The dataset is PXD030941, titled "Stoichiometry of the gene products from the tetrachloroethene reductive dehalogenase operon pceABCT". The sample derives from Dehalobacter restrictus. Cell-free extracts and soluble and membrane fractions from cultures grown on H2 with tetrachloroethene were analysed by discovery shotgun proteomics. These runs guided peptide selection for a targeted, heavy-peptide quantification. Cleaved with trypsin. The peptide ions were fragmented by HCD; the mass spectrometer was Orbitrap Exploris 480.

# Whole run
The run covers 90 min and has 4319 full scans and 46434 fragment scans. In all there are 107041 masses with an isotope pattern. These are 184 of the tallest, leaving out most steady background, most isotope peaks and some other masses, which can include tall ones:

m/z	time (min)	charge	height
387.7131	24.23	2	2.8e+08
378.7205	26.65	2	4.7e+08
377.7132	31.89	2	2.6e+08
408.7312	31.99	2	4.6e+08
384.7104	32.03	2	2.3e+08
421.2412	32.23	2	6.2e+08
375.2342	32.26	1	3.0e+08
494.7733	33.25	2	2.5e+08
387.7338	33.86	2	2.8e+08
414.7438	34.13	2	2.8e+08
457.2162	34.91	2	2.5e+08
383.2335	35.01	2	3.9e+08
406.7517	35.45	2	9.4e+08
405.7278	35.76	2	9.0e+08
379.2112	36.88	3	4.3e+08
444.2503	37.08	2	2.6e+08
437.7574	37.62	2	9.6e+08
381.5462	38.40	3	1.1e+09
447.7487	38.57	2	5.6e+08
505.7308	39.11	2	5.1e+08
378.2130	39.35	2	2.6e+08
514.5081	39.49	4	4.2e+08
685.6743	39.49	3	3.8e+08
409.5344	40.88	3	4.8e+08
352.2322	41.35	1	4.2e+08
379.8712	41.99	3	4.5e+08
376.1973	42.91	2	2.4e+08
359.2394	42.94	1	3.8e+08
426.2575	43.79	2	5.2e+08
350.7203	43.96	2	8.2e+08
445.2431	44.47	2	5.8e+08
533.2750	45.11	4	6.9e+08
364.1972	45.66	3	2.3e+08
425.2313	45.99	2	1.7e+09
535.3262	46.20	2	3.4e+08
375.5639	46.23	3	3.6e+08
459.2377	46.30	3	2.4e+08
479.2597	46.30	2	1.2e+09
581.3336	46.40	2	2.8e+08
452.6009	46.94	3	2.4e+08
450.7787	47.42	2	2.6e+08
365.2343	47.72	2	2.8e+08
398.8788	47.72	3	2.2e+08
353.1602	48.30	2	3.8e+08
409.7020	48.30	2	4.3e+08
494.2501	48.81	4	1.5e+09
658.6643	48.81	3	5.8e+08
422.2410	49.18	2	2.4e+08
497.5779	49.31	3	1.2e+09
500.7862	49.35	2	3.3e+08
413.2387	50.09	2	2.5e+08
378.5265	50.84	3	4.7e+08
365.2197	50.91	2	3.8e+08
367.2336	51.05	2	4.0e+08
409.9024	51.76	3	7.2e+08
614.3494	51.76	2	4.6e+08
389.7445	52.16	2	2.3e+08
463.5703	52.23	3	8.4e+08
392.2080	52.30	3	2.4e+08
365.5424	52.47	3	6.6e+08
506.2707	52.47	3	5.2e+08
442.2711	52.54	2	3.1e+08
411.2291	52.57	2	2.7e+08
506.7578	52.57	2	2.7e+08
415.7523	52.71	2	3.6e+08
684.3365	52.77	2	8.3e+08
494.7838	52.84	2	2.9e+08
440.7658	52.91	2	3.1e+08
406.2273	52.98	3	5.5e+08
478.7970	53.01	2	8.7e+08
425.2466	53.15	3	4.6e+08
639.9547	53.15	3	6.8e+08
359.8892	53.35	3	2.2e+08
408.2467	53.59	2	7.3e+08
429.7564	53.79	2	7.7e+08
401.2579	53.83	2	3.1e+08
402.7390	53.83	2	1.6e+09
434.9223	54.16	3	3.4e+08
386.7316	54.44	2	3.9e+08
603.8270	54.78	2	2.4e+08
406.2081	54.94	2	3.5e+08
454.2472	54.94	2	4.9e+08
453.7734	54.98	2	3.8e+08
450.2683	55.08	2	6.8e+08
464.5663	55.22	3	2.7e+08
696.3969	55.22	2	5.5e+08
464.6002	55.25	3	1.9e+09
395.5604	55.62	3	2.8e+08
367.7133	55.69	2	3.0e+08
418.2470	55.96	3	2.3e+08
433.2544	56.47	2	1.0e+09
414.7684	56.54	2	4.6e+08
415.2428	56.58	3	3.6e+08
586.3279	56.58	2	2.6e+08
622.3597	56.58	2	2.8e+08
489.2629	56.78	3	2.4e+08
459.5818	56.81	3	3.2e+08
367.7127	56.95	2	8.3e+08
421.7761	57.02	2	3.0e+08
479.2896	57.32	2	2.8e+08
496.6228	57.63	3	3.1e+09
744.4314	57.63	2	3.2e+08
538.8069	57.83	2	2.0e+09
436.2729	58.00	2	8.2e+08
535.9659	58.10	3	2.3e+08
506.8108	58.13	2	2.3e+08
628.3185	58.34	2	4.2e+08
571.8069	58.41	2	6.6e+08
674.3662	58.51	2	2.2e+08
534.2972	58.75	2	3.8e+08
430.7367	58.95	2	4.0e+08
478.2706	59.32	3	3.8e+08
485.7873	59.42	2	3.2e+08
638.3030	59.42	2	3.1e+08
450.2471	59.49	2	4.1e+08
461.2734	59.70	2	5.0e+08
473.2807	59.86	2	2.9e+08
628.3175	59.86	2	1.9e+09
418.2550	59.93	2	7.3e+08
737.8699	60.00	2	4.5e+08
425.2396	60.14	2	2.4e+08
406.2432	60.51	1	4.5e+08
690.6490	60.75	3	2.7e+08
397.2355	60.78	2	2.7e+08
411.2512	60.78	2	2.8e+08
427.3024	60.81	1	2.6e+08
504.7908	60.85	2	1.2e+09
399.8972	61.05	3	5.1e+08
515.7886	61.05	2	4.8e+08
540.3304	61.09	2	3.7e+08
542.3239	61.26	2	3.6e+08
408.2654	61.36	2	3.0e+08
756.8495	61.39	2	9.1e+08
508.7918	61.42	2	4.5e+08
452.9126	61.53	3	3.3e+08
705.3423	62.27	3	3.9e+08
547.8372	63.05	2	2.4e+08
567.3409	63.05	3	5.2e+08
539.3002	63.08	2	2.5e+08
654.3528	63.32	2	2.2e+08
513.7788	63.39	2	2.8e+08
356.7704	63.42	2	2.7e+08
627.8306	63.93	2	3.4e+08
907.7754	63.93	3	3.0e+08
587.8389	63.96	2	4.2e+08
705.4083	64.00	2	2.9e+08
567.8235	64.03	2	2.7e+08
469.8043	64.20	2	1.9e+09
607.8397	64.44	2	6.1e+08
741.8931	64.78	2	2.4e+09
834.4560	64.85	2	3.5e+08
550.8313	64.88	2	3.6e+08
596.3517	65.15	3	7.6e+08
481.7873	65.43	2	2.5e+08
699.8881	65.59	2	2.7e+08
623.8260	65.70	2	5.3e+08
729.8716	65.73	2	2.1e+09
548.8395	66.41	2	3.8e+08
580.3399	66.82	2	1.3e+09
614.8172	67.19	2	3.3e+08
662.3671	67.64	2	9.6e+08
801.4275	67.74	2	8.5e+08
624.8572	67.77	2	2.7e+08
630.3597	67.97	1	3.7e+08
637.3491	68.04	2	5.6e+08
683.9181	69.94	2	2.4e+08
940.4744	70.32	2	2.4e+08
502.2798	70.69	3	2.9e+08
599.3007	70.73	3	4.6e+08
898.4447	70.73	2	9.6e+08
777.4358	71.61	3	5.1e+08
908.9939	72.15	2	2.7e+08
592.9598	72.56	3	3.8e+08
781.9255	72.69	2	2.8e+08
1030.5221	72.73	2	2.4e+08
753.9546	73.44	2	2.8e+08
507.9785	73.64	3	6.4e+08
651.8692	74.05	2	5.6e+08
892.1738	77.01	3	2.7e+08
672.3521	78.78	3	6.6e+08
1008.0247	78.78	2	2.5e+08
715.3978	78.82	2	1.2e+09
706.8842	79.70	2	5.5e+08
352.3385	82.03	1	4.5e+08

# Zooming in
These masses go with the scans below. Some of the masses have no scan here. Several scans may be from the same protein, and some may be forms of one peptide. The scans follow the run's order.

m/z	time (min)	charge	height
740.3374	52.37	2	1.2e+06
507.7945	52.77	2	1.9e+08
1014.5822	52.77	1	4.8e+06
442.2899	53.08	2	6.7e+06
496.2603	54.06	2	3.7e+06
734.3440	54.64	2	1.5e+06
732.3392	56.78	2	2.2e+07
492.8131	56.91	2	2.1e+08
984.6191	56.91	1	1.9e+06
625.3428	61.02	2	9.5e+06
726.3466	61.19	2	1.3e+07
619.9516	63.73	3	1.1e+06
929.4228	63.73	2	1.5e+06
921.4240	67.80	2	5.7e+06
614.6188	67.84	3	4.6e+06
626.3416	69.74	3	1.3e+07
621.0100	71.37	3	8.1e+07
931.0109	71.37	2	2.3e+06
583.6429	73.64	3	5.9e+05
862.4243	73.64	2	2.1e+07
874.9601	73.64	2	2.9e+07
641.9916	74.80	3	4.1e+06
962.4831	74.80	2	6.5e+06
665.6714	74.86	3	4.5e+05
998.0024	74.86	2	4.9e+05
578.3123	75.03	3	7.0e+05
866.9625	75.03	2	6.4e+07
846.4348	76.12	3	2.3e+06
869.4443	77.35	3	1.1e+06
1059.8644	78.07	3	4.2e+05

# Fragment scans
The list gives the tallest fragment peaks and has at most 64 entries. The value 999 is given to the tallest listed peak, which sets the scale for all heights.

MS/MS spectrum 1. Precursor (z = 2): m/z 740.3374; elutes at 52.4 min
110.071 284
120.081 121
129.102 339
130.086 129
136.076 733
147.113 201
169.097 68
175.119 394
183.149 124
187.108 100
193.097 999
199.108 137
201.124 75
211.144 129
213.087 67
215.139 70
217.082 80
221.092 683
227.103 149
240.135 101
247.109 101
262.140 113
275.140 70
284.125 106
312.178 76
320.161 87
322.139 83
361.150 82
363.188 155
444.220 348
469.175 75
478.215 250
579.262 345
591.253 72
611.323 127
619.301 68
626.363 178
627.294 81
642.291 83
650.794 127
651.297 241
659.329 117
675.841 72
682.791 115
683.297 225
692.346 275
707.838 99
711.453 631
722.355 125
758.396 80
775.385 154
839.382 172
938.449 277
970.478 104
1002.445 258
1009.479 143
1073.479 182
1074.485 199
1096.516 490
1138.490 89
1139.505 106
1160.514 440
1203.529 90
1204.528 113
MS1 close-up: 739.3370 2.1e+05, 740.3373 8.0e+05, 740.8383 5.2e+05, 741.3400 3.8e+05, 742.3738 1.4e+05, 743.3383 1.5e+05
Proposed sequence: GYVSAYM(ox)ITDTDK
Probability: 99%
From: Chaperonin GroEL (groL, A0A857DKG4)
Peak labels: 129.102 is y1-H2O, 130.086 is y1-NH3, 136.076 is Imm-Y, 147.113 is y1, 169.097 is int(VS-H2O), 187.108 is int(VS), 193.097 is a2, 215.139 is int(IT), 217.082 is int(TD), 221.092 is b2, 262.140 is y2, 320.161 is b3, 322.139 is int(SAY), 363.188 is y3, 469.175 is int(SAYM(ox)), 478.215 is y4, 579.262 is y5, 692.346 is y6, 775.385 is y7-CH4SO, 839.382 is y7, 938.449 is y8-CH4SO, 1009.479 is y9-CH4SO, 1073.479 is y9, 1074.485 is y9 M+1, 1096.516 is y10-CH4SO, 1160.514 is y10

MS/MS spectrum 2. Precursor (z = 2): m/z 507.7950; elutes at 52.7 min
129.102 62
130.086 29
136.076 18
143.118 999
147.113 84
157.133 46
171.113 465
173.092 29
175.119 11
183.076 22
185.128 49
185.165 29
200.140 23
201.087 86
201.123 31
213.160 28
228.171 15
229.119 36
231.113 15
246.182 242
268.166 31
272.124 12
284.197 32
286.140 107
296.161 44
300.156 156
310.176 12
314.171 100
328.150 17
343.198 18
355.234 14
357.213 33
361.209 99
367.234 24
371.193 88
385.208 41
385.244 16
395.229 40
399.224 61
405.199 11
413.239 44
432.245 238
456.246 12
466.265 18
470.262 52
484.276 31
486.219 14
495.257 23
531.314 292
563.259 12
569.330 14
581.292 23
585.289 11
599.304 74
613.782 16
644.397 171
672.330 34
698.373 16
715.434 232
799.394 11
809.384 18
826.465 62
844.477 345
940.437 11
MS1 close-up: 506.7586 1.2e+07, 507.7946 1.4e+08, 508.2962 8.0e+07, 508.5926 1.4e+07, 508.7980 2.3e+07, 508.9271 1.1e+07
Proposed sequence: AVEAIVADVK
Probability: 99%
From: Chaperonin GroEL (groL, A0A857DKG4)
Peak labels: 129.102 is y1-H2O, 130.086 is y1-NH3, 143.118 is a2, 147.113 is y1, 157.133 is int(AI-CO), 171.113 is b2, 173.092 is int(EA-CO), 183.076 is int(EA-H2O), 185.128 is int(AI), 185.165 is int(IV-CO), 201.087 is int(EA), 201.123 is int(VE-CO), 213.160 is int(IV), 228.171 is y2-H2O, 229.119 is int(VE), 246.182 is y2, 284.197 is int(AIV), 286.140 is int(VAD), 296.161 is int(EAI-H2O), 300.156 is b3, 314.171 is int(EAI), 343.198 is y3-H2O, 355.234 is int(AIVA), 361.209 is y3, 371.193 is b4, 385.208 is int(VADV), 399.224 is int(IVAD), 413.239 is int(VEAI), 432.245 is y4, 466.265 is b5-H2O, 484.276 is b5, 531.314 is y5, 644.397 is y6, 715.434 is y7, 826.465 is y8-H2O, 844.477 is y8

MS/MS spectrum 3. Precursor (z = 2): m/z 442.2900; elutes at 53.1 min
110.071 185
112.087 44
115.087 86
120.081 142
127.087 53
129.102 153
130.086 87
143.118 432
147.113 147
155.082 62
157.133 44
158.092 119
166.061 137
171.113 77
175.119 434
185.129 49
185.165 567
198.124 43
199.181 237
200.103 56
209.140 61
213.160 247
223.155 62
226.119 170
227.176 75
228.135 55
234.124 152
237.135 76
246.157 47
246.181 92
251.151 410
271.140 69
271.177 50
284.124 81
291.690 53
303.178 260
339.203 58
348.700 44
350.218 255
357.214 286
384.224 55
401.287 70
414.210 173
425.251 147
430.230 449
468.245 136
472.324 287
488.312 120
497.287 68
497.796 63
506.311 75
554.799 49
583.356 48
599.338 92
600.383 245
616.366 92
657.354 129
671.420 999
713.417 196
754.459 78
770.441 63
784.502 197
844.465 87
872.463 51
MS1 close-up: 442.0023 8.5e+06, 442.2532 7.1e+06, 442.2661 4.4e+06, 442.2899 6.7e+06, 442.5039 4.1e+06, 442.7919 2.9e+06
Proposed sequence: VLAQAIIR
Probability: 99%
From: Chaperonin GroEL (groL, A0A857DKG4)
Peak labels: 112.087 is Imm-R-NH3, 158.092 is y1-NH3, 175.119 is y1, 185.165 is a2, 213.160 is b2, 271.140 is int(AQA), 271.177 is y2-NH3, 384.224 is int(LAQA), 401.287 is y3, 472.324 is y4, 583.356 is y5-NH3, 600.383 is y5, 671.420 is y6, 784.502 is y7

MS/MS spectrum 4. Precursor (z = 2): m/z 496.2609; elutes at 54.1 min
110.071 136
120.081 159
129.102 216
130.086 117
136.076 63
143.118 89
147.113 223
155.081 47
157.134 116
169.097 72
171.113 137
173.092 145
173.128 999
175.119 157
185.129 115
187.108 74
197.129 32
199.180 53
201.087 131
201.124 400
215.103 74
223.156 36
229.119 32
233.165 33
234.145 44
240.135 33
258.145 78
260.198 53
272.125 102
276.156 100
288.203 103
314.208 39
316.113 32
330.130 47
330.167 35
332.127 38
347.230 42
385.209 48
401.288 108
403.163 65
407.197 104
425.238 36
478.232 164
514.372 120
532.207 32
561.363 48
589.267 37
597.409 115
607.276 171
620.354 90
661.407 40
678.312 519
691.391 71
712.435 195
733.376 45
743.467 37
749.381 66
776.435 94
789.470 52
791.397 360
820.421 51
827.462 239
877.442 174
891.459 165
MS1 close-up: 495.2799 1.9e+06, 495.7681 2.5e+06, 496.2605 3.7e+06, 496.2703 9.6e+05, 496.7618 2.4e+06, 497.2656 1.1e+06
Proposed sequence: SLIAEAMEK
Probability: 99%
From: Chaperonin GroEL (groL, A0A857DKG4)
Peak labels: 129.102 is y1-H2O, 130.086 is y1-NH3, 147.113 is y1, 157.134 is int(IA-CO), 173.092 is int(AE-CO), 173.128 is a2, 185.129 is int(IA), 201.087 is int(AE), 201.124 is b2, 258.145 is y2-H2O, 272.125 is int(AEA), 276.156 is y2, 314.208 is b3, 332.127 is int(EAM), 385.209 is int(IAEA), 403.163 is int(AEAM), 407.197 is y3, 478.232 is y4, 589.267 is y5-H2O, 607.276 is y5, 678.312 is y6, 791.397 is y7

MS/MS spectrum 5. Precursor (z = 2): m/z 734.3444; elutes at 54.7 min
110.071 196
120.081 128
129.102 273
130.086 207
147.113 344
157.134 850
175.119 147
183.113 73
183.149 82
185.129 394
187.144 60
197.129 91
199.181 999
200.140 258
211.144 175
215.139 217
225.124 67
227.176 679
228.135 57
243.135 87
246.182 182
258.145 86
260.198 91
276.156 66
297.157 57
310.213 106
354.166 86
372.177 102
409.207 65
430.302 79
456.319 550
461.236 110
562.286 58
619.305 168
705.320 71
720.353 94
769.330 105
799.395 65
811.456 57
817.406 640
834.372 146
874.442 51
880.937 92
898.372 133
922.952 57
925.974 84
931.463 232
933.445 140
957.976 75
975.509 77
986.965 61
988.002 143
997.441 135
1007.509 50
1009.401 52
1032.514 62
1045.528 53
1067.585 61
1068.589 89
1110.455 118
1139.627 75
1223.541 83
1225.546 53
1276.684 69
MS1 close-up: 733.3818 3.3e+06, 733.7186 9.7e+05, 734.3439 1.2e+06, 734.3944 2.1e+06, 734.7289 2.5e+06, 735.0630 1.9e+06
Proposed sequence: ELEVVEGM(ox)QFDR
Probability: 85%
From: Chaperonin GroEL (groL, A0A857DKG4)
Peak labels: 120.081 is Imm-F, 175.119 is y1, 215.139 is a2, 225.124 is b2-H2O, 243.135 is b2, 354.166 is b3-H2O, 372.177 is b3, 769.330 is y6, 834.372 is y7-CH4SO, 898.372 is y7, 933.445 is y8-CH4SO, 997.441 is y8, 1032.514 is y9-CH4SO, 1225.546 is y10

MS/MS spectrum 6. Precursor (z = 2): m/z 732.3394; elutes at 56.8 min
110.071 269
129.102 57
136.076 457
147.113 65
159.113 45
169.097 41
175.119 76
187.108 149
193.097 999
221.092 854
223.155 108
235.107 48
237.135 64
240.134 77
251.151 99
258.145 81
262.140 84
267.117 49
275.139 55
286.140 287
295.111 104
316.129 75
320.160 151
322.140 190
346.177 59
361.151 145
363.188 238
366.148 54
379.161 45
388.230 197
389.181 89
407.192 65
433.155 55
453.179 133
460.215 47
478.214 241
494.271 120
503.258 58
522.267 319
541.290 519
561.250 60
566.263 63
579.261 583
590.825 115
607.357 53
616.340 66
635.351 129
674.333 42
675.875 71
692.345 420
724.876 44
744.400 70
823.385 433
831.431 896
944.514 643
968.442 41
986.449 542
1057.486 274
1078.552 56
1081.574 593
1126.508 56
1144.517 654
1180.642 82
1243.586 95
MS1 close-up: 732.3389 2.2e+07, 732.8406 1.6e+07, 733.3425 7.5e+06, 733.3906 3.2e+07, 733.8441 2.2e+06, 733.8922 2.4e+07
Against scan 1, this peptide measures about 16.00 Da lighter. Recurring here: scan 1's b2, b3, y1, y2, y3, y4, y5 and y6. Shifted by that mass: scan 1's y7 to 823.385, y9 to 1057.486, y10 to 1144.517.
Proposed sequence: GYVSAYMITDTDK
Probability: 99%
From: Chaperonin GroEL (groL, A0A857DKG4)
Peak labels: 129.102 is y1-H2O, 136.076 is Imm-Y, 147.113 is y1, 159.113 is int(VS-CO), 169.097 is int(VS-H2O), 187.108 is int(VS), 193.097 is a2, 221.092 is b2, 235.107 is int(AY), 240.134 is int(VSA-H2O), 258.145 is int(VSA), 262.140 is y2, 267.117 is int(YM-CO), 295.111 is int(YM), 320.160 is b3, 322.140 is int(SAY), 346.177 is int(MIT), 363.188 is y3, 366.148 is int(AYM), 389.181 is b4-H2O, 407.192 is b4, 433.155 is int(TDTD), 453.179 is int(SAYM), 460.215 is b5-H2O, 478.214 is y4, 561.250 is y5-H2O, 579.261 is y5, 674.333 is y6-H2O, 692.345 is y6, 823.385 is y7, 1057.486 is y9, 1126.508 is y10-H2O, 1144.517 is y10, 1243.586 is y11

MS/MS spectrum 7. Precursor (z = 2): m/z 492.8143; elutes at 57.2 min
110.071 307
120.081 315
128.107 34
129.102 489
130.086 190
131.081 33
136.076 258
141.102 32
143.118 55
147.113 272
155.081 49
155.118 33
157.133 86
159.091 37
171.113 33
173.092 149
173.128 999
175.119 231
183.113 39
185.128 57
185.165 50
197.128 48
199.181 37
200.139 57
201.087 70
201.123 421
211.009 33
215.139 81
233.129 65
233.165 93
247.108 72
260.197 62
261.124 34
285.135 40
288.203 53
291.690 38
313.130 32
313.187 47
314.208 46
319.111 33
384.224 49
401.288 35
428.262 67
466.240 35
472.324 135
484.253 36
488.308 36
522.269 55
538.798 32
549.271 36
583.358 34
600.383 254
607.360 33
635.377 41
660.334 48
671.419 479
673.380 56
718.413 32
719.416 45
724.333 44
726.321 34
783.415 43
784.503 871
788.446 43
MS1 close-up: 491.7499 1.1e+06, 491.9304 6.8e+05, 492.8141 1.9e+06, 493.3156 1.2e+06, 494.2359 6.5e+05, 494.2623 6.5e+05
Compared with scan 3, the neutral mass is about 101.05 Da heavier. Shared peaks include that scan's y1, y3, y4, y5, y6 and y7. Moved by the same mass: that scan's b2 to 314.208 (b3 here).
Proposed sequence: TVLAQAIIR
Probability: 99%
From: Chaperonin GroEL (groL, A0A857DKG4)
Peak labels: 157.133 is int(LA-CO), 173.128 is a2, 175.119 is y1, 183.113 is b2-H2O, 185.128 is int(LA), 201.123 is b2, 288.203 is y2, 313.187 is int(LAQ), 314.208 is b3, 384.224 is int(LAQA), 401.288 is y3, 472.324 is y4, 583.358 is y5-NH3, 600.383 is y5, 671.419 is y6, 784.503 is y7

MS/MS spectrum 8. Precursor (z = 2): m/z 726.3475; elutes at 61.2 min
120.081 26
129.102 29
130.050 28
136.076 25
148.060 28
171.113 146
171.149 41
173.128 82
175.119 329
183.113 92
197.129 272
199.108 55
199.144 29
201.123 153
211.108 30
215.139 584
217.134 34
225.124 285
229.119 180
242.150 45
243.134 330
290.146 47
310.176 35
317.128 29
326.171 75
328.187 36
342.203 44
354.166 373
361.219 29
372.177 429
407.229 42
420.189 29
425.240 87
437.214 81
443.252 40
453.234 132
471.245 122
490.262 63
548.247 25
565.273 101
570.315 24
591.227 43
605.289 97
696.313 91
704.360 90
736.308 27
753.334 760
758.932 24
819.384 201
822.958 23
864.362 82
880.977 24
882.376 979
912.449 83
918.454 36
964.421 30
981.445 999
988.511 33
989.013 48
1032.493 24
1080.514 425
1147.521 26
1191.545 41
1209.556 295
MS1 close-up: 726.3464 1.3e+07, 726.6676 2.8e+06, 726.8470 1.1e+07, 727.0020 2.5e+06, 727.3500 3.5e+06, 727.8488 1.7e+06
Against scan 5, the neutral mass is about 15.99 Da lighter. The peaks in common include scan 5's b2, b3 and y1. Shifted by that mass: that scan's y6 to 753.334, y7 to 882.376, y8 to 981.445, y10 to 1209.556.
Proposed sequence: ELEVVEGMQFDR
Probability: 99%
From: Chaperonin GroEL (groL, A0A857DKG4)
Peak labels: 120.081 is Imm-F, 171.149 is int(VV-CO), 175.119 is y1, 199.144 is int(VV), 201.123 is int(EV-CO), 211.108 is int(EV-H2O), 215.139 is a2, 225.124 is b2-H2O, 229.119 is int(EV), 243.134 is b2, 290.146 is y2, 310.176 is int(EVV-H2O), 317.128 is int(GMQ), 328.187 is int(EVV), 342.203 is int(LEV), 354.166 is b3-H2O, 372.177 is b3, 420.189 is y3-NH3, 437.214 is y3, 443.252 is a4, 453.234 is b4-H2O, 471.245 is b4, 548.247 is y4-NH3, 565.273 is y4, 570.315 is b5, 696.313 is y5, 736.308 is y6-NH3, 753.334 is y6, 864.362 is y7-H2O, 882.376 is y7, 964.421 is y8-NH3, 981.445 is y8, 1080.514 is y9, 1191.545 is y10-H2O, 1209.556 is y10

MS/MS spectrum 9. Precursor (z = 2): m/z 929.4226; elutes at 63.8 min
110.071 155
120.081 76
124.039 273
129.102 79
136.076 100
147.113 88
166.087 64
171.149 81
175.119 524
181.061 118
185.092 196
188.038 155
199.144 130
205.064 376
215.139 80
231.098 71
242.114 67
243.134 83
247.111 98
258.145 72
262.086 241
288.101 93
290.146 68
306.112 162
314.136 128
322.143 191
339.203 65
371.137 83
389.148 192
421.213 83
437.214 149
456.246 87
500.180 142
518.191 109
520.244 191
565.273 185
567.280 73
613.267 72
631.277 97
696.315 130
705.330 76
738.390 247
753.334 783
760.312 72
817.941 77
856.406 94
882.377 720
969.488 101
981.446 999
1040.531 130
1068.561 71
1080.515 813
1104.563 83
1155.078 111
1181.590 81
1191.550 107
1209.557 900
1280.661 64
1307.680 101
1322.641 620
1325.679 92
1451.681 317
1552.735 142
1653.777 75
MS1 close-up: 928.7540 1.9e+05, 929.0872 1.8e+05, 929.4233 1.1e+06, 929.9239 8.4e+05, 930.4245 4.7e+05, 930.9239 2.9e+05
Against scan 8, this peptide measures about 406.15 Da heavier. Shared peaks include that scan's y3, y4, y5, y6, y7, y8, y9 and y10.
Proposed sequence: GM(ox)TTELEVVEGMQFDR
Probability: 99%
From: Chaperonin GroEL (groL, A0A857DKG4)
Peak labels: 120.081 is Imm-F, 171.149 is int(VV-CO), 175.119 is y1, 199.144 is int(VV), 205.064 is b2, 215.139 is int(EL-CO), 231.098 is int(TE), 242.114 is b3-CH4SO, 243.134 is int(EL), 288.101 is b3-H2O, 290.146 is y2, 306.112 is b3, 389.148 is b4-H2O, 437.214 is y3, 518.191 is b5-H2O, 565.273 is y4, 631.277 is b6-H2O, 696.315 is y5, 753.334 is y6, 760.312 is b7-H2O, 882.377 is y7, 981.446 is y8, 1080.515 is y9, 1191.550 is y10-H2O, 1209.557 is y10, 1322.641 is y11, 1451.681 is y12, 1552.735 is y13, 1653.777 is y14

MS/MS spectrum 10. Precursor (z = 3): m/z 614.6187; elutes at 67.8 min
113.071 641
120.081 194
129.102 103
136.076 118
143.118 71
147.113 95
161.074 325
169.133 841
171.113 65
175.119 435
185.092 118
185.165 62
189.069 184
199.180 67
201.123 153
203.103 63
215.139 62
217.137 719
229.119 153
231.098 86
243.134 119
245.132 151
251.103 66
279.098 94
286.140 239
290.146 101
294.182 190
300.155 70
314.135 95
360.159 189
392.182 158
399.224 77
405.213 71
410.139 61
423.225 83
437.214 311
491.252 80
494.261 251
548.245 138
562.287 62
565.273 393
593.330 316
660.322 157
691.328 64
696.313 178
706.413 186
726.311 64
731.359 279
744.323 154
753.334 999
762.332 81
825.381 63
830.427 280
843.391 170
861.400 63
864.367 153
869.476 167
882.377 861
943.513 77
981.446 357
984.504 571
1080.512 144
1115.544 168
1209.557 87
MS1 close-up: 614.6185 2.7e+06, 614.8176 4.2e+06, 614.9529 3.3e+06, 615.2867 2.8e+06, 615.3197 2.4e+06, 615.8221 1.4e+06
Against scan 9, this peptide measures about 16.00 Da lighter. Recurring here: scan 9's y3, y4, y5, y6, y7, y8, y9 and y10. Moved by the same mass: scan 9's b2 to 189.069.
Proposed sequence: GMTTELEVVEGMQFDR
Probability: 99%
From: Chaperonin GroEL (groL, A0A857DKG4)
Peak labels: 120.081 is Imm-F, 161.074 is a2, 175.119 is y1, 185.092 is int(TT-H2O), 189.069 is b2, 201.123 is int(EV-CO), 203.103 is int(TT), 215.139 is int(EL-CO), 229.119 is int(EV), 231.098 is int(TE), 243.134 is int(EL), 286.140 is int(VEG), 290.146 is y2, 437.214 is y3, 548.245 is y4-NH3, 565.273 is y4, 696.313 is y5, 744.323 is b7-H2O, 753.334 is y6, 762.332 is b7, 843.391 is b8-H2O, 861.400 is b8, 864.367 is y7-H2O, 882.377 is y7, 981.446 is y8, 1080.512 is y9, 1209.557 is y10
Probably mixed in: LMDYIVAEFK [z=2] - 147.113 is y1, 245.132 is b2, 294.182 is y2, 360.159 is b3, 423.225 is y3, 494.261 is y4, 593.330 is y5, 706.413 is y6, 869.476 is y7, 984.504 is y8, 1115.544 is y9

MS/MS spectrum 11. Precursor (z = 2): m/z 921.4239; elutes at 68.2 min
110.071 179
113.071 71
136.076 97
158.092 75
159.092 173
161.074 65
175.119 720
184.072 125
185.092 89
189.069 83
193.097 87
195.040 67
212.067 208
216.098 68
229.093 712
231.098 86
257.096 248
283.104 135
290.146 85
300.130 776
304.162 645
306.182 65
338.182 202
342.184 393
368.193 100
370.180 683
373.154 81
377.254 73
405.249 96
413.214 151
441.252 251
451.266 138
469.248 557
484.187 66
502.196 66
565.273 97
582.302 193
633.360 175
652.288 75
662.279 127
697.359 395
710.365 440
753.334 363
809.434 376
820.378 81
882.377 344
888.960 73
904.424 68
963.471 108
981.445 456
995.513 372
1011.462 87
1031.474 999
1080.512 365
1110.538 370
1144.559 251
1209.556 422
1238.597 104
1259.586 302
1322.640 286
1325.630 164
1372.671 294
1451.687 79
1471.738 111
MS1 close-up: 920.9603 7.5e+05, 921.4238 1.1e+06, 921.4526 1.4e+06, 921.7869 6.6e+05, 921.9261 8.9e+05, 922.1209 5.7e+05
Same neutral mass as scan 10, in a different charge state and at about the same time. Shared peaks include scan 10's y1, y2, y4, y6, y7, y8, y9 and y10.
Proposed sequence: GMTTELEVVEGMQFDR
Probability: 99%
From: Chaperonin GroEL (groL, A0A857DKG4)
Peak labels: 158.092 is y1-NH3, 161.074 is a2, 175.119 is y1, 189.069 is b2, 290.146 is y2, 373.154 is b4-H2O, 502.196 is b5-H2O, 565.273 is y4, 753.334 is y6, 882.377 is y7, 981.445 is y8, 1080.512 is y9, 1209.556 is y10, 1322.640 is y11, 1451.687 is y12

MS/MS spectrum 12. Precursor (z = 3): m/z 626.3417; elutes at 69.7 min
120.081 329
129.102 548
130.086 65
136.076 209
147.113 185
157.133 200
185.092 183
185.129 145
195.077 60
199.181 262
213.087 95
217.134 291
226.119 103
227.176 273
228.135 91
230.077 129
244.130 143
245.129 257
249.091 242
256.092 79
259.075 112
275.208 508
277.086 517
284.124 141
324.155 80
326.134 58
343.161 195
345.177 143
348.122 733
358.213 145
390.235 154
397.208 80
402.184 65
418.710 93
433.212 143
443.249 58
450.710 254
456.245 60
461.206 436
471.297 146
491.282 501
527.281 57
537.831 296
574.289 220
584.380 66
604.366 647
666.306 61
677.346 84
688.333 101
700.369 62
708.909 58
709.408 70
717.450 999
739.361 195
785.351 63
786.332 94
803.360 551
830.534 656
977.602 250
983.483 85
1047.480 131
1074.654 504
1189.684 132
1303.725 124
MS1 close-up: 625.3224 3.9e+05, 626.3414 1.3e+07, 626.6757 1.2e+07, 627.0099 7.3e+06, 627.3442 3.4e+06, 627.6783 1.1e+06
Proposed sequence: M(ox)EAILNDPFILITDKK
Probability: 99%
From: Chaperonin GroEL (groL, A0A857DKG4)
Peak labels: 120.081 is Imm-F, 129.102 is y1-H2O, 130.086 is y1-NH3, 147.113 is y1, 157.133 is int(AI-CO), 185.129 is int(AI), 199.181 is int(IL-CO), 213.087 is b2-CH4SO, 217.134 is int(PF-CO), 227.176 is int(IL), 228.135 is int(LN), 230.077 is int(ND), 244.130 is int(DK), 245.129 is int(PF), 249.091 is a2, 259.075 is b2-H2O, 275.208 is y2, 277.086 is b2, 284.124 is b3-CH4SO, 343.161 is int(LND), 345.177 is int(TDK), 348.122 is b3, 358.213 is int(PFI), 390.235 is y3, 397.208 is b4-CH4SO, 433.212 is a4, 443.249 is int(LITD), 456.245 is int(ILND), 461.206 is b4, 471.297 is int(PFIL), 491.282 is y4, 537.831 is y9(2+), 574.289 is b5, 584.380 is int(PFILI), 604.366 is y5, 688.333 is b6, 708.909 is y12(2+), 709.408 is y12(2+) M+1, 717.450 is y6, 739.361 is b7-CH4SO, 785.351 is b7-H2O, 786.332 is b7-NH3, 803.360 is b7, 830.534 is y7, 977.602 is y8, 983.483 is b9-CH4SO, 1047.480 is b9, 1074.654 is y9, 1189.684 is y10, 1303.725 is y11

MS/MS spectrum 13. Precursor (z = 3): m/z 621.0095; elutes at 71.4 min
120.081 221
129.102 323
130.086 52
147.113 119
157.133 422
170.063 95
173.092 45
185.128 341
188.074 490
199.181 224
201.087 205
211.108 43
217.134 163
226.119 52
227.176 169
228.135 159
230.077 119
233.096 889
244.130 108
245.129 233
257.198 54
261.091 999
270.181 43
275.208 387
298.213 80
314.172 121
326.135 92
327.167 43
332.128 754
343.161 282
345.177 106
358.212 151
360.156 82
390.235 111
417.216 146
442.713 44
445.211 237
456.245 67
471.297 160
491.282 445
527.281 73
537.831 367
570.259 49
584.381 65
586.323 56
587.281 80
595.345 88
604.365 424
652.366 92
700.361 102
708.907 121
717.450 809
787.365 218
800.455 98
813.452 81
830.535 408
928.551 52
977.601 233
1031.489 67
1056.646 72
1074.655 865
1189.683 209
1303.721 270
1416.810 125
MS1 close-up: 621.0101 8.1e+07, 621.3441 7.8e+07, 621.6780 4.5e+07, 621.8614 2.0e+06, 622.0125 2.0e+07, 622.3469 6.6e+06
Relative to scan 12, this peptide measures about 16.00 Da lighter. Recurring here: that scan's y6, y7, y8, y9, y9(2+), y10, y11 and y12(2+). Shifted by that mass: scan 12's b2 to 261.091, b3 to 332.128, b4 to 445.211, b7 to 787.365, b9 to 1031.489.
Proposed sequence: MEAILNDPFILITDKK
Probability: 99%
From: Chaperonin GroEL (groL, A0A857DKG4)
Peak labels: 120.081 is Imm-F, 129.102 is y1-H2O, 130.086 is y1-NH3, 147.113 is y1, 157.133 is int(AI-CO), 173.092 is int(EA-CO), 185.128 is int(AI), 199.181 is int(IL-CO), 201.087 is int(EA), 217.134 is int(PF-CO), 227.176 is int(IL), 228.135 is int(LN), 230.077 is int(ND), 233.096 is a2, 244.130 is int(DK), 245.129 is int(PF), 257.198 is y2-H2O, 261.091 is b2, 275.208 is y2, 298.213 is int(AIL), 314.172 is int(EAI), 327.167 is int(TDK-H2O), 332.128 is b3, 343.161 is int(LND), 345.177 is int(TDK), 358.212 is int(PFI), 360.156 is int(DPF), 390.235 is y3, 417.216 is a4, 445.211 is b4, 456.245 is int(ILND), 471.297 is int(PFIL), 491.282 is y4, 537.831 is y9(2+), 584.381 is int(PFILI), 595.345 is y10(2+), 604.365 is y5, 652.366 is y11(2+), 708.907 is y12(2+), 717.450 is y6, 787.365 is b7, 830.535 is y7, 977.601 is y8, 1031.489 is b9, 1056.646 is y9-H2O, 1074.655 is y9, 1189.683 is y10, 1303.721 is y11, 1416.810 is y12

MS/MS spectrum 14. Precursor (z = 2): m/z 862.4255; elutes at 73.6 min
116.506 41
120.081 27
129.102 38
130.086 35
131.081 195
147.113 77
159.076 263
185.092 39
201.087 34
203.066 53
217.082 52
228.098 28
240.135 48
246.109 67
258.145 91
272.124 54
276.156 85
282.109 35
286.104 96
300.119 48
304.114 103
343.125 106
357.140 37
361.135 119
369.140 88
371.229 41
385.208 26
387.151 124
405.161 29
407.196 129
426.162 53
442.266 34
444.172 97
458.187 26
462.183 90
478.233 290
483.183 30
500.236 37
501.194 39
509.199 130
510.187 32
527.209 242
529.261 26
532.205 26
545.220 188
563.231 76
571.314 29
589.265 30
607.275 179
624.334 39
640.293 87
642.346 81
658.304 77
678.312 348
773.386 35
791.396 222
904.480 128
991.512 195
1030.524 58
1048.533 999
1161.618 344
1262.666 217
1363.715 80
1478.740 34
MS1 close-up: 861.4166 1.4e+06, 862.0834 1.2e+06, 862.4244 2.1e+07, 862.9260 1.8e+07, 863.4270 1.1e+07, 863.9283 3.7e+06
Against scan 4, this peptide measures about 732.33 Da heavier. Shared peaks include scan 4's y1, y2, y3, y4, y5, y6 and y7.
Proposed sequence: SASDTTIGSLIAEAMEK
Probability: 99%
From: Chaperonin GroEL (groL, A0A857DKG4)
Peak labels: 129.102 is y1-H2O, 130.086 is y1-NH3, 131.081 is a2, 147.113 is y1, 159.076 is b2, 201.087 is int(AE), 203.066 is int(SD), 217.082 is int(DT), 228.098 is b3-H2O, 246.109 is b3, 258.145 is y2-H2O, 272.124 is int(AEA), 276.156 is y2, 286.104 is int(SDT-H2O), 304.114 is int(SDT), 343.125 is b4-H2O, 361.135 is b4, 371.229 is int(IGSL), 385.208 is int(IAEA), 405.161 is int(SDTT), 407.196 is y3, 444.172 is b5-H2O, 462.183 is b5, 478.233 is y4, 545.220 is b6-H2O, 563.231 is b6, 589.265 is y5-H2O, 607.275 is y5, 658.304 is b7-H2O, 678.312 is y6, 773.386 is y7-H2O, 791.396 is y7, 904.480 is y8, 991.512 is y9, 1030.524 is y10-H2O, 1048.533 is y10, 1161.618 is y11, 1262.666 is y12, 1363.715 is y13, 1478.740 is y14

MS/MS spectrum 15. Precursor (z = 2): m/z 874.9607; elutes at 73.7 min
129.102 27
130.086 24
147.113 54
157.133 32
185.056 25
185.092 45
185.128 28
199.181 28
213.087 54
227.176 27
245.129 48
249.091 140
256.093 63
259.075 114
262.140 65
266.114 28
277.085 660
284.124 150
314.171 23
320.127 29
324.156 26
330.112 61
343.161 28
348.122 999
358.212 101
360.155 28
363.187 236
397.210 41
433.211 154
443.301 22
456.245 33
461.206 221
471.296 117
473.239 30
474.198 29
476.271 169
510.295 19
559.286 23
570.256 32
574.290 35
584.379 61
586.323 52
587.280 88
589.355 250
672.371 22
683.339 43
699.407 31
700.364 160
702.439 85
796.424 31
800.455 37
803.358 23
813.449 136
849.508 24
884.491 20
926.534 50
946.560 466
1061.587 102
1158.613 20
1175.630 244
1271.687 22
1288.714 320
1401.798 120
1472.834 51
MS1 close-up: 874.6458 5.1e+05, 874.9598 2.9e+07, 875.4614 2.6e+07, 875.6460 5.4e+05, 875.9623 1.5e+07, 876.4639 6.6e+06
Compared with scan 12, the neutral mass is about 128.10 Da lighter. Shared peaks include that scan's b2, b3, b4, b5, b7 and y1. Moved by the same mass: that scan's y3 to 262.140 (y2 here), y4 to 363.187 (y3 here), y5 to 476.271 (y4 here), y6 to 589.355 (y5 here), y7 to 702.439 (y6 here).
Proposed sequence: M(ox)EAILNDPFILITDK
Probability: 99%
From: Chaperonin GroEL (groL, A0A857DKG4)
Peak labels: 129.102 is y1-H2O, 130.086 is y1-NH3, 147.113 is y1, 157.133 is int(AI-CO), 185.128 is int(AI), 199.181 is int(IL-CO), 213.087 is b2-CH4SO, 227.176 is int(IL), 245.129 is int(PF), 249.091 is a2, 259.075 is b2-H2O, 262.140 is y2, 277.085 is b2, 284.124 is b3-CH4SO, 314.171 is int(EAI), 320.127 is a3, 330.112 is b3-H2O, 343.161 is int(LND), 348.122 is b3, 358.212 is int(PFI), 360.155 is int(DPF), 363.187 is y3, 397.210 is b4-CH4SO, 433.211 is a4, 456.245 is int(ILND), 461.206 is b4, 471.296 is int(PFIL), 473.239 is int(DPFI), 474.198 is int(NDPF), 476.271 is y4, 510.295 is b5-CH4SO, 574.290 is b5, 584.379 is int(PFILI), 589.355 is y5, 702.439 is y6, 803.358 is b7, 849.508 is y7, 946.560 is y8, 1061.587 is y9, 1158.613 is y10-NH3, 1175.630 is y10, 1271.687 is y11-NH3, 1288.714 is y11, 1401.798 is y12, 1472.834 is y13

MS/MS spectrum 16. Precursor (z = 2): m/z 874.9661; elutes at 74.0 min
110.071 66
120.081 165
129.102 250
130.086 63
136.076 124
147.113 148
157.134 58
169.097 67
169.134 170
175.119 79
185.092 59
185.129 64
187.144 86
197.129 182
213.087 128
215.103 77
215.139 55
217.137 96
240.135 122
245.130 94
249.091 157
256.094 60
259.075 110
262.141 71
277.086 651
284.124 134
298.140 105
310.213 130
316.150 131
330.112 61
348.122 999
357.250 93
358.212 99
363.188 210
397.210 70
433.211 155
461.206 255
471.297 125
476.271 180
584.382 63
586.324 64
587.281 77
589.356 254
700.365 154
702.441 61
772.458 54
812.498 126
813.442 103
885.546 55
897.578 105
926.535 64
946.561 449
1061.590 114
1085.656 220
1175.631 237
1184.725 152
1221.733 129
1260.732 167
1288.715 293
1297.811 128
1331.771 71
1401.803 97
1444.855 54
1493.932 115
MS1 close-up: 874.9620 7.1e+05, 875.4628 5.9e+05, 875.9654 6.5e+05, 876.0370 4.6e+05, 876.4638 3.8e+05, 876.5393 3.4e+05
Same precursor as scan 15 and at about the same time. Recurring here: scan 15's y4, y5, y6, y8, y9, y10, y11 and y12.
Proposed sequence: M(ox)EAILNDPFILITDK
Probability: 90%
From: Chaperonin GroEL (groL, A0A857DKG4)
Peak labels: 120.081 is Imm-F, 129.102 is y1-H2O, 130.086 is y1-NH3, 147.113 is y1, 157.134 is int(AI-CO), 185.129 is int(AI), 187.144 is int(IT-CO), 197.129 is int(IT-H2O), 213.087 is b2-CH4SO, 215.139 is int(IT), 245.130 is int(PF), 249.091 is a2, 259.075 is b2-H2O, 262.141 is y2, 277.086 is b2, 284.124 is b3-CH4SO, 330.112 is b3-H2O, 348.122 is b3, 358.212 is int(PFI), 363.188 is y3, 397.210 is b4-CH4SO, 433.211 is a4, 461.206 is b4, 471.297 is int(PFIL), 476.271 is y4, 584.382 is int(PFILI), 589.356 is y5, 702.441 is y6, 946.561 is y8, 1061.590 is y9, 1175.631 is y10, 1288.715 is y11, 1401.803 is y12
Probably mixed in: VDTIFGVSYVVLAPEHPLVTQLVK [z=3] - 215.103 is b2, 316.150 is b3, 897.578 is y8, 1260.732 is y11, 1331.771 is y12, 1444.855 is y13

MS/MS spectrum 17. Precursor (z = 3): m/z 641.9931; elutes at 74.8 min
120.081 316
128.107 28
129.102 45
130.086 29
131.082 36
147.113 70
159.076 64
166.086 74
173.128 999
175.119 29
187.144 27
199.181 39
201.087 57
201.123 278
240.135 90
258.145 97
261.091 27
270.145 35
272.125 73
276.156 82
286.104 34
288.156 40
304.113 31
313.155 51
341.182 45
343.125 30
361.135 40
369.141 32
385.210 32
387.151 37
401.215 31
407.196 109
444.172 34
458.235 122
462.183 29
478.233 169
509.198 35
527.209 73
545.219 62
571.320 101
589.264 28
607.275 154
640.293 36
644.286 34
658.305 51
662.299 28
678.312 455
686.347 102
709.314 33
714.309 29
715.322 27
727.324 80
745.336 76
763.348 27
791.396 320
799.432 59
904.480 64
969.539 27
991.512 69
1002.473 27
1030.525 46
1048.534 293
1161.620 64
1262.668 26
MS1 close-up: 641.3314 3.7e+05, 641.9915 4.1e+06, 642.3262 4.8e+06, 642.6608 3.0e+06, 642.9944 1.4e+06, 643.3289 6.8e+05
Relative to scan 14, this peptide measures about 200.12 Da heavier. The peaks in common include that scan's y5, y6, y7, y8, y9, y10, y11 and y12. Shifted by that mass: that scan's b5 to 662.299 (b7 here), b6 to 763.348 (b8 here).
Proposed sequence: SISASDTTIGSLIAEAMEK
Probability: 99%
From: Chaperonin GroEL (groL, A0A857DKG4)
Peak labels: 129.102 is y1-H2O, 130.086 is y1-NH3, 131.082 is int(SA-CO), 147.113 is y1, 159.076 is int(SA), 173.128 is a2, 201.087 is int(AE), 201.123 is b2, 258.145 is y2-H2O, 261.091 is int(ME), 270.145 is b3-H2O, 272.125 is int(AEA), 276.156 is y2, 286.104 is int(SDT-H2O), 288.156 is b3, 304.113 is int(SDT), 341.182 is b4-H2O, 361.135 is int(SASD), 385.210 is int(IAEA), 407.196 is y3, 478.233 is y4, 589.264 is y5-H2O, 607.275 is y5, 644.286 is b7-H2O, 662.299 is b7, 678.312 is y6, 745.336 is b8-H2O, 763.348 is b8, 791.396 is y7, 904.480 is y8, 991.512 is y9, 1002.473 is b11-H2O, 1030.525 is y10-H2O, 1048.534 is y10, 1161.620 is y11, 1262.668 is y12

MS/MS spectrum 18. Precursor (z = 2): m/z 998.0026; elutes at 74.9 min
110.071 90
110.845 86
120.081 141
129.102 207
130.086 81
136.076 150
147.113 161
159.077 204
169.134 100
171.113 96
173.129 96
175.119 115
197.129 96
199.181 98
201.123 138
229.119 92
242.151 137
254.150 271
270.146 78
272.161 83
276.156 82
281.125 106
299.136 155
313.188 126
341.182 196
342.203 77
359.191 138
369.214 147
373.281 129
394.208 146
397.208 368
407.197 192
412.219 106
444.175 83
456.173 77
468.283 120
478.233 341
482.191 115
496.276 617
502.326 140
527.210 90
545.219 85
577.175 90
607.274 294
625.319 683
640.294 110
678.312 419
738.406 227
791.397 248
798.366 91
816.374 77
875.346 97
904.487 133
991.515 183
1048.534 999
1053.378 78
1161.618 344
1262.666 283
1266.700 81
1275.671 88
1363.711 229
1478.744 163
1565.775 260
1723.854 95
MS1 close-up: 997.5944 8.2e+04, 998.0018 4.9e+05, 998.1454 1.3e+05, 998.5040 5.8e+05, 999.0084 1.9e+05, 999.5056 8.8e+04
Against scan 17, the neutral mass is about 71.03 Da heavier. The peaks in common include scan 17's y5, y6, y7, y8, y9, y10, y11 and y12. Shifted by that mass: that scan's b2 to 272.161 (b3 here), b3 to 359.191 (b4 here).
Proposed sequence: ASISASDTTIGSLIAEAMEK
Probability: 99%
From: Chaperonin GroEL (groL, A0A857DKG4)
Peak labels: 129.102 is y1-H2O, 130.086 is y1-NH3, 147.113 is y1, 159.077 is b2, 171.113 is int(IG), 173.129 is int(SI-CO), 201.123 is int(SI), 254.150 is b3-H2O, 272.161 is b3, 276.156 is y2, 341.182 is b4-H2O, 359.191 is b4, 407.197 is y3, 412.219 is b5-H2O, 478.233 is y4, 607.274 is y5, 678.312 is y6, 791.397 is y7, 816.374 is b9-H2O, 904.487 is y8, 991.515 is y9, 1048.534 is y10, 1161.618 is y11, 1262.666 is y12, 1363.711 is y13, 1478.744 is y14, 1565.775 is y15, 1723.854 is y17

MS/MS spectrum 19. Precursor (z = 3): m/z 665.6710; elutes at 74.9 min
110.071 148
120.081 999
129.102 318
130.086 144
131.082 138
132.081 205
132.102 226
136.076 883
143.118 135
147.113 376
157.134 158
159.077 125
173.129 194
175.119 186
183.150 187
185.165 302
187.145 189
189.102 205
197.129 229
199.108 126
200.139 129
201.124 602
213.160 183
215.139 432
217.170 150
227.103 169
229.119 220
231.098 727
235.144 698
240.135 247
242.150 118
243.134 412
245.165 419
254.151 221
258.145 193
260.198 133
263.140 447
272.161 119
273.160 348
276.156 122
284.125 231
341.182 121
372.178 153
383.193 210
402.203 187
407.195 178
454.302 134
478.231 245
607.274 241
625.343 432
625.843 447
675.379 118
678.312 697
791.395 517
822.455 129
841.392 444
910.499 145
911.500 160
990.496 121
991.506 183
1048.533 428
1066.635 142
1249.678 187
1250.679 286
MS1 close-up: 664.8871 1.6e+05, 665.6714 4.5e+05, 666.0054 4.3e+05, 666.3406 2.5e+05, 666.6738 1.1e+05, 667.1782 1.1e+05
Same neutral mass as scan 18, in a different charge state and at about the same time. Shared peaks include that scan's y2, y3, y4, y5, y6, y7, y9 and y10.
Proposed sequence: ASISASDTTIGSLIAEAMEK
Probability: 99%
From: Chaperonin GroEL (groL, A0A857DKG4)
Peak labels: 129.102 is y1-H2O, 130.086 is y1-NH3, 131.082 is a2, 147.113 is y1, 159.077 is b2, 254.151 is b3-H2O, 258.145 is y2-H2O, 272.161 is b3, 276.156 is y2, 341.182 is b4-H2O, 407.195 is y3, 478.231 is y4, 607.274 is y5, 678.312 is y6, 791.395 is y7, 991.506 is y9, 1048.533 is y10

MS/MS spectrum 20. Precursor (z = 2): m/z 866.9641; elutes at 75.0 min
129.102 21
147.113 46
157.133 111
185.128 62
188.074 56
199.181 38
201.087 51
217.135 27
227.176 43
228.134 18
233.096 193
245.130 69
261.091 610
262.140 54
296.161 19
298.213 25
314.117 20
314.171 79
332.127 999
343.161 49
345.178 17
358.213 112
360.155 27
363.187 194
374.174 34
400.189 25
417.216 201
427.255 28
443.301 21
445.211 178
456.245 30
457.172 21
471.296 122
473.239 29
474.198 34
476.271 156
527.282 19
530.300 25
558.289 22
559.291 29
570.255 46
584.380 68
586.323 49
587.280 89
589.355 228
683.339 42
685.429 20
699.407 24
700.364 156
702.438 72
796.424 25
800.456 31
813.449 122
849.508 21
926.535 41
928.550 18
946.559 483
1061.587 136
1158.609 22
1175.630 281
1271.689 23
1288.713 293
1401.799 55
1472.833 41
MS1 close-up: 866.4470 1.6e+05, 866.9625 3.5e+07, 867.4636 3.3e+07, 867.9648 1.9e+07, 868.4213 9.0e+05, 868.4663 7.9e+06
Against scan 15, the neutral mass is about 15.99 Da lighter. The peaks in common include scan 15's y6, y7, y8, y9, y10, y11, y12 and y13. Shifted by that mass: that scan's b2 to 261.091, b3 to 332.127, b4 to 445.211.
Proposed sequence: MEAILNDPFILITDK
Probability: 99%
From: Chaperonin GroEL (groL, A0A857DKG4)
Peak labels: 129.102 is y1-H2O, 147.113 is y1, 157.133 is int(AI-CO), 185.128 is int(AI), 199.181 is int(IL-CO), 201.087 is int(EA), 217.135 is int(PF-CO), 227.176 is int(IL), 228.134 is int(LN), 233.096 is a2, 245.130 is int(PF), 261.091 is b2, 262.140 is y2, 296.161 is int(EAI-H2O), 298.213 is int(AIL), 314.117 is b3-H2O, 314.171 is int(EAI), 332.127 is b3, 343.161 is int(LND), 345.178 is y3-H2O, 358.213 is int(PFI), 360.155 is int(DPF), 363.187 is y3, 417.216 is a4, 427.255 is int(EAIL), 445.211 is b4, 456.245 is int(ILND), 471.296 is int(PFIL), 473.239 is int(DPFI), 474.198 is int(NDPF), 476.271 is y4, 584.380 is int(PFILI), 589.355 is y5, 685.429 is int(PFILIT), 702.438 is y6, 849.508 is y7, 928.550 is y8-H2O, 946.559 is y8, 1061.587 is y9, 1158.609 is y10-NH3, 1175.630 is y10, 1271.689 is y11-NH3, 1288.713 is y11, 1401.799 is y12, 1472.833 is y13

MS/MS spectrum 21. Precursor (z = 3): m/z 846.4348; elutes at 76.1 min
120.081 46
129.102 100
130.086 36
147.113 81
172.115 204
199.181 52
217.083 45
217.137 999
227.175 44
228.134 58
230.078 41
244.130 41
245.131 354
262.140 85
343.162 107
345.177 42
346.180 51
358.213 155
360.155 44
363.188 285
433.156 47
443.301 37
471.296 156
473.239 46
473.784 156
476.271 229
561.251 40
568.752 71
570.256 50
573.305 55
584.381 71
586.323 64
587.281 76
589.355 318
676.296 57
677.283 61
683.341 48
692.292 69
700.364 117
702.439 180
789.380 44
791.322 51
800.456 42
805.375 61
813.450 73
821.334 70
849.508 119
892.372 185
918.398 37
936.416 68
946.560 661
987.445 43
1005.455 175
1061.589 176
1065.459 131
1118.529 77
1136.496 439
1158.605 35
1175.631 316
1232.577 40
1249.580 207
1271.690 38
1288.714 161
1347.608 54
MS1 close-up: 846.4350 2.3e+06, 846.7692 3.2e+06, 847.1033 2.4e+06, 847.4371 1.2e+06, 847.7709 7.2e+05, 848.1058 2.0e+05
Compared with scan 20, this peptide measures about 804.37 Da heavier. Shared peaks include scan 20's y4, y5, y6, y7, y8, y9, y10 and y11. Shifted by that mass: scan 20's b2 to 1065.459 (b9 here), b3 to 1136.496 (b10 here), b4 to 1249.580 (b11 here).
Proposed sequence: MITDTDKMEAILNDPFILITDK
Probability: 99%
From: Chaperonin GroEL (groL, A0A857DKG4)
Peak labels: 120.081 is Imm-F, 129.102 is y1-H2O, 130.086 is y1-NH3, 147.113 is y1, 199.181 is int(IL-CO), 217.083 is int(TD), 217.137 is a2, 227.175 is int(IL), 228.134 is int(LN), 230.078 is int(ND), 244.130 is y2-H2O, 245.131 is b2, 262.140 is y2, 343.162 is int(LND), 345.177 is y3-H2O, 346.180 is b3, 358.213 is int(PFI), 360.155 is int(DPF), 363.188 is y3, 433.156 is int(TDTD), 471.296 is int(PFIL), 473.239 is int(DPFI), 473.784 is y8(2+), 476.271 is y4, 568.752 is b10(2+), 584.381 is int(PFILI), 589.355 is y5, 677.283 is b6, 702.439 is y6, 805.375 is b7, 849.508 is y7, 918.398 is b8-H2O, 936.416 is b8, 946.560 is y8, 1061.589 is y9, 1065.459 is b9, 1136.496 is b10, 1158.605 is y10-NH3, 1175.631 is y10, 1249.580 is b11, 1271.690 is y11-NH3, 1288.714 is y11

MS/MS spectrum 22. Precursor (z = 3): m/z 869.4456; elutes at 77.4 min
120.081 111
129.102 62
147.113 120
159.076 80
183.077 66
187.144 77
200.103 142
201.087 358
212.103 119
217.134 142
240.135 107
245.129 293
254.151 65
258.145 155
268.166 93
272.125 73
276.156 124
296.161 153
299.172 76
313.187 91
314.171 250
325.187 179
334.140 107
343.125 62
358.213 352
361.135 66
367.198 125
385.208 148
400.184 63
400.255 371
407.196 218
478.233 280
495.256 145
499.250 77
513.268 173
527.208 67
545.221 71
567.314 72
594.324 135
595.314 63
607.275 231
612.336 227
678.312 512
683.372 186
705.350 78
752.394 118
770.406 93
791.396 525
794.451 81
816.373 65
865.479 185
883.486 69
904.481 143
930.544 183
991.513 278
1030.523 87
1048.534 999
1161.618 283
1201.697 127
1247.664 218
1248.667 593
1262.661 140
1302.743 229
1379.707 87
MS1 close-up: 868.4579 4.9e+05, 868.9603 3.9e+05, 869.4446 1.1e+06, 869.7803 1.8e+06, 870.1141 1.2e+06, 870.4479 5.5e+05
Relative to scan 19, the neutral mass is about 611.32 Da heavier. Recurring here: that scan's y2, y3, y4, y5, y6, y7, y9 and y10. Moved by the same mass: that scan's b2 to 770.406 (b8 here), b3 to 883.486 (b9 here).
Proposed sequence: EAIAQVASISASDTTIGSLIAEAMEK
Probability: 99%
From: Chaperonin GroEL (groL, A0A857DKG4)
Peak labels: 129.102 is y1-H2O, 147.113 is y1, 159.076 is int(AS), 183.077 is b2-H2O, 200.103 is int(AQ), 201.087 is b2, 258.145 is y2-H2O, 272.125 is int(AEA), 276.156 is y2, 296.161 is b3-H2O, 299.172 is int(AQV), 313.187 is int(IAQ), 314.171 is b3, 361.135 is int(SASD), 367.198 is b4-H2O, 385.208 is b4, 407.196 is y3, 478.233 is y4, 495.256 is b5-H2O, 513.268 is b5, 594.324 is b6-H2O, 595.314 is b6-NH3, 607.275 is y5, 612.336 is b6, 678.312 is y6, 683.372 is b7, 752.394 is b8-H2O, 770.406 is b8, 791.396 is y7, 865.479 is b9-H2O, 883.486 is b9, 904.481 is y8, 991.513 is y9, 1030.523 is y10-H2O, 1048.534 is y10, 1161.618 is y11, 1262.661 is y12

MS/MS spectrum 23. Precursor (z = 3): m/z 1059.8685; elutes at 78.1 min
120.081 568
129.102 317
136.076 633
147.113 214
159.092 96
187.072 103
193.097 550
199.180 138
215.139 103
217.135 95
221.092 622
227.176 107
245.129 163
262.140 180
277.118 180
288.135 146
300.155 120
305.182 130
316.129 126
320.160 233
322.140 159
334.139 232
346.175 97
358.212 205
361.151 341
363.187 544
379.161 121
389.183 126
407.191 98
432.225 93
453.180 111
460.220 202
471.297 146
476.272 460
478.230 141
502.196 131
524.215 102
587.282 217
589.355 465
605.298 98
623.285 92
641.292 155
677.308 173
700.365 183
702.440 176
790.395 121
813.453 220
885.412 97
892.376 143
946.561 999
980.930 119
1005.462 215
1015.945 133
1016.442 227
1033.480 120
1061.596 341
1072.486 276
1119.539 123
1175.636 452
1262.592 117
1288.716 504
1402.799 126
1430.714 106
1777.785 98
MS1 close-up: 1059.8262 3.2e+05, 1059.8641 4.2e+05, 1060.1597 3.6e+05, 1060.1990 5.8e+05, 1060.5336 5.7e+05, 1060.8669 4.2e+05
Relative to scan 21, the neutral mass is about 640.30 Da heavier. Shared peaks include that scan's y3, y4, y5, y6, y8, y9, y10 and y11. Moved by the same mass: that scan's b2 to 885.412 (b8 here).
Proposed sequence: GYVSAYMITDTDKMEAILNDPFILITDK
Probability: 99%
From: Chaperonin GroEL (groL, A0A857DKG4)
Peak labels: 120.081 is Imm-F, 129.102 is y1-H2O, 136.076 is Imm-Y, 147.113 is y1, 193.097 is a2, 199.180 is int(IL-CO), 215.139 is int(IT), 217.135 is int(PF-CO), 221.092 is b2, 227.176 is int(IL), 245.129 is int(PF), 262.140 is y2, 320.160 is b3, 322.140 is int(SAY), 358.212 is int(PFI), 363.187 is y3, 389.183 is b4-H2O, 407.191 is b4, 453.180 is int(SAYM), 460.220 is b5-H2O, 471.297 is int(PFIL), 476.272 is y4, 478.230 is b5, 589.355 is y5, 623.285 is b6-H2O, 641.292 is b6, 702.440 is y6, 885.412 is b8, 946.561 is y8, 1061.596 is y9, 1175.636 is y10, 1288.716 is y11

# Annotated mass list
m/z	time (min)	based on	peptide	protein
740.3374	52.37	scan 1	GYVSAYM(ox)ITDTDK	groL
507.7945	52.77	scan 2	AVEAIVADVK	groL
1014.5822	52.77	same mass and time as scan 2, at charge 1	AVEAIVADVK	groL
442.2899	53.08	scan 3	VLAQAIIR	groL
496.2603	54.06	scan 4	SLIAEAMEK	groL
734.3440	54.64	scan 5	ELEVVEGM(ox)QFDR	groL
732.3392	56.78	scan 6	GYVSAYMITDTDK	groL
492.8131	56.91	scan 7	TVLAQAIIR	groL
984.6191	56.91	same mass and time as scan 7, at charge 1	TVLAQAIIR	groL
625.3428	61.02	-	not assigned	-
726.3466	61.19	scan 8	ELEVVEGMQFDR	groL
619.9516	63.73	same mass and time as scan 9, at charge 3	GM(ox)TTELEVVEGMQFDR	groL
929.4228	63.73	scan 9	GM(ox)TTELEVVEGMQFDR	groL
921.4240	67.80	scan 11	GMTTELEVVEGMQFDR	groL
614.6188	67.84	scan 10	GMTTELEVVEGMQFDR	groL
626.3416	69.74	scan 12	M(ox)EAILNDPFILITDKK	groL
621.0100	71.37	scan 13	MEAILNDPFILITDKK	groL
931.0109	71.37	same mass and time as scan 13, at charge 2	MEAILNDPFILITDKK	groL
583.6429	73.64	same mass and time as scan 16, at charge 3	M(ox)EAILNDPFILITDK	groL
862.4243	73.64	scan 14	SASDTTIGSLIAEAMEK	groL
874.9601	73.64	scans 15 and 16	M(ox)EAILNDPFILITDK	groL
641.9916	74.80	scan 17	SISASDTTIGSLIAEAMEK	groL
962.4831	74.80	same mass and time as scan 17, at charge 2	SISASDTTIGSLIAEAMEK	groL
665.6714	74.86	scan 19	ASISASDTTIGSLIAEAMEK	groL
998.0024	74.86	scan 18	ASISASDTTIGSLIAEAMEK	groL
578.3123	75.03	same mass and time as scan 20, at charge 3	MEAILNDPFILITDK	groL
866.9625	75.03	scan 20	MEAILNDPFILITDK	groL
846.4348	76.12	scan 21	MITDTDKMEAILNDPFILITDK	groL
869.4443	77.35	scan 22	EAIAQVASISASDTTIGSLIAEAMEK	groL
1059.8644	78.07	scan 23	GYVSAYMITDTDKMEAILNDPFILITDK	groL

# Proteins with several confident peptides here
- Scans 1, 2, 3, 4, 5, 6, 7, 8, 9, 10, 11, 12, 13, 14, 15, 16, 17, 18, 19, 20, 21, 22 and 23: 15 peptides of Chaperonin GroEL (groL, A0A857DKG4). These scans cover residues 92-100, 122-131, 141-166 and 180-224 of its 544 residues.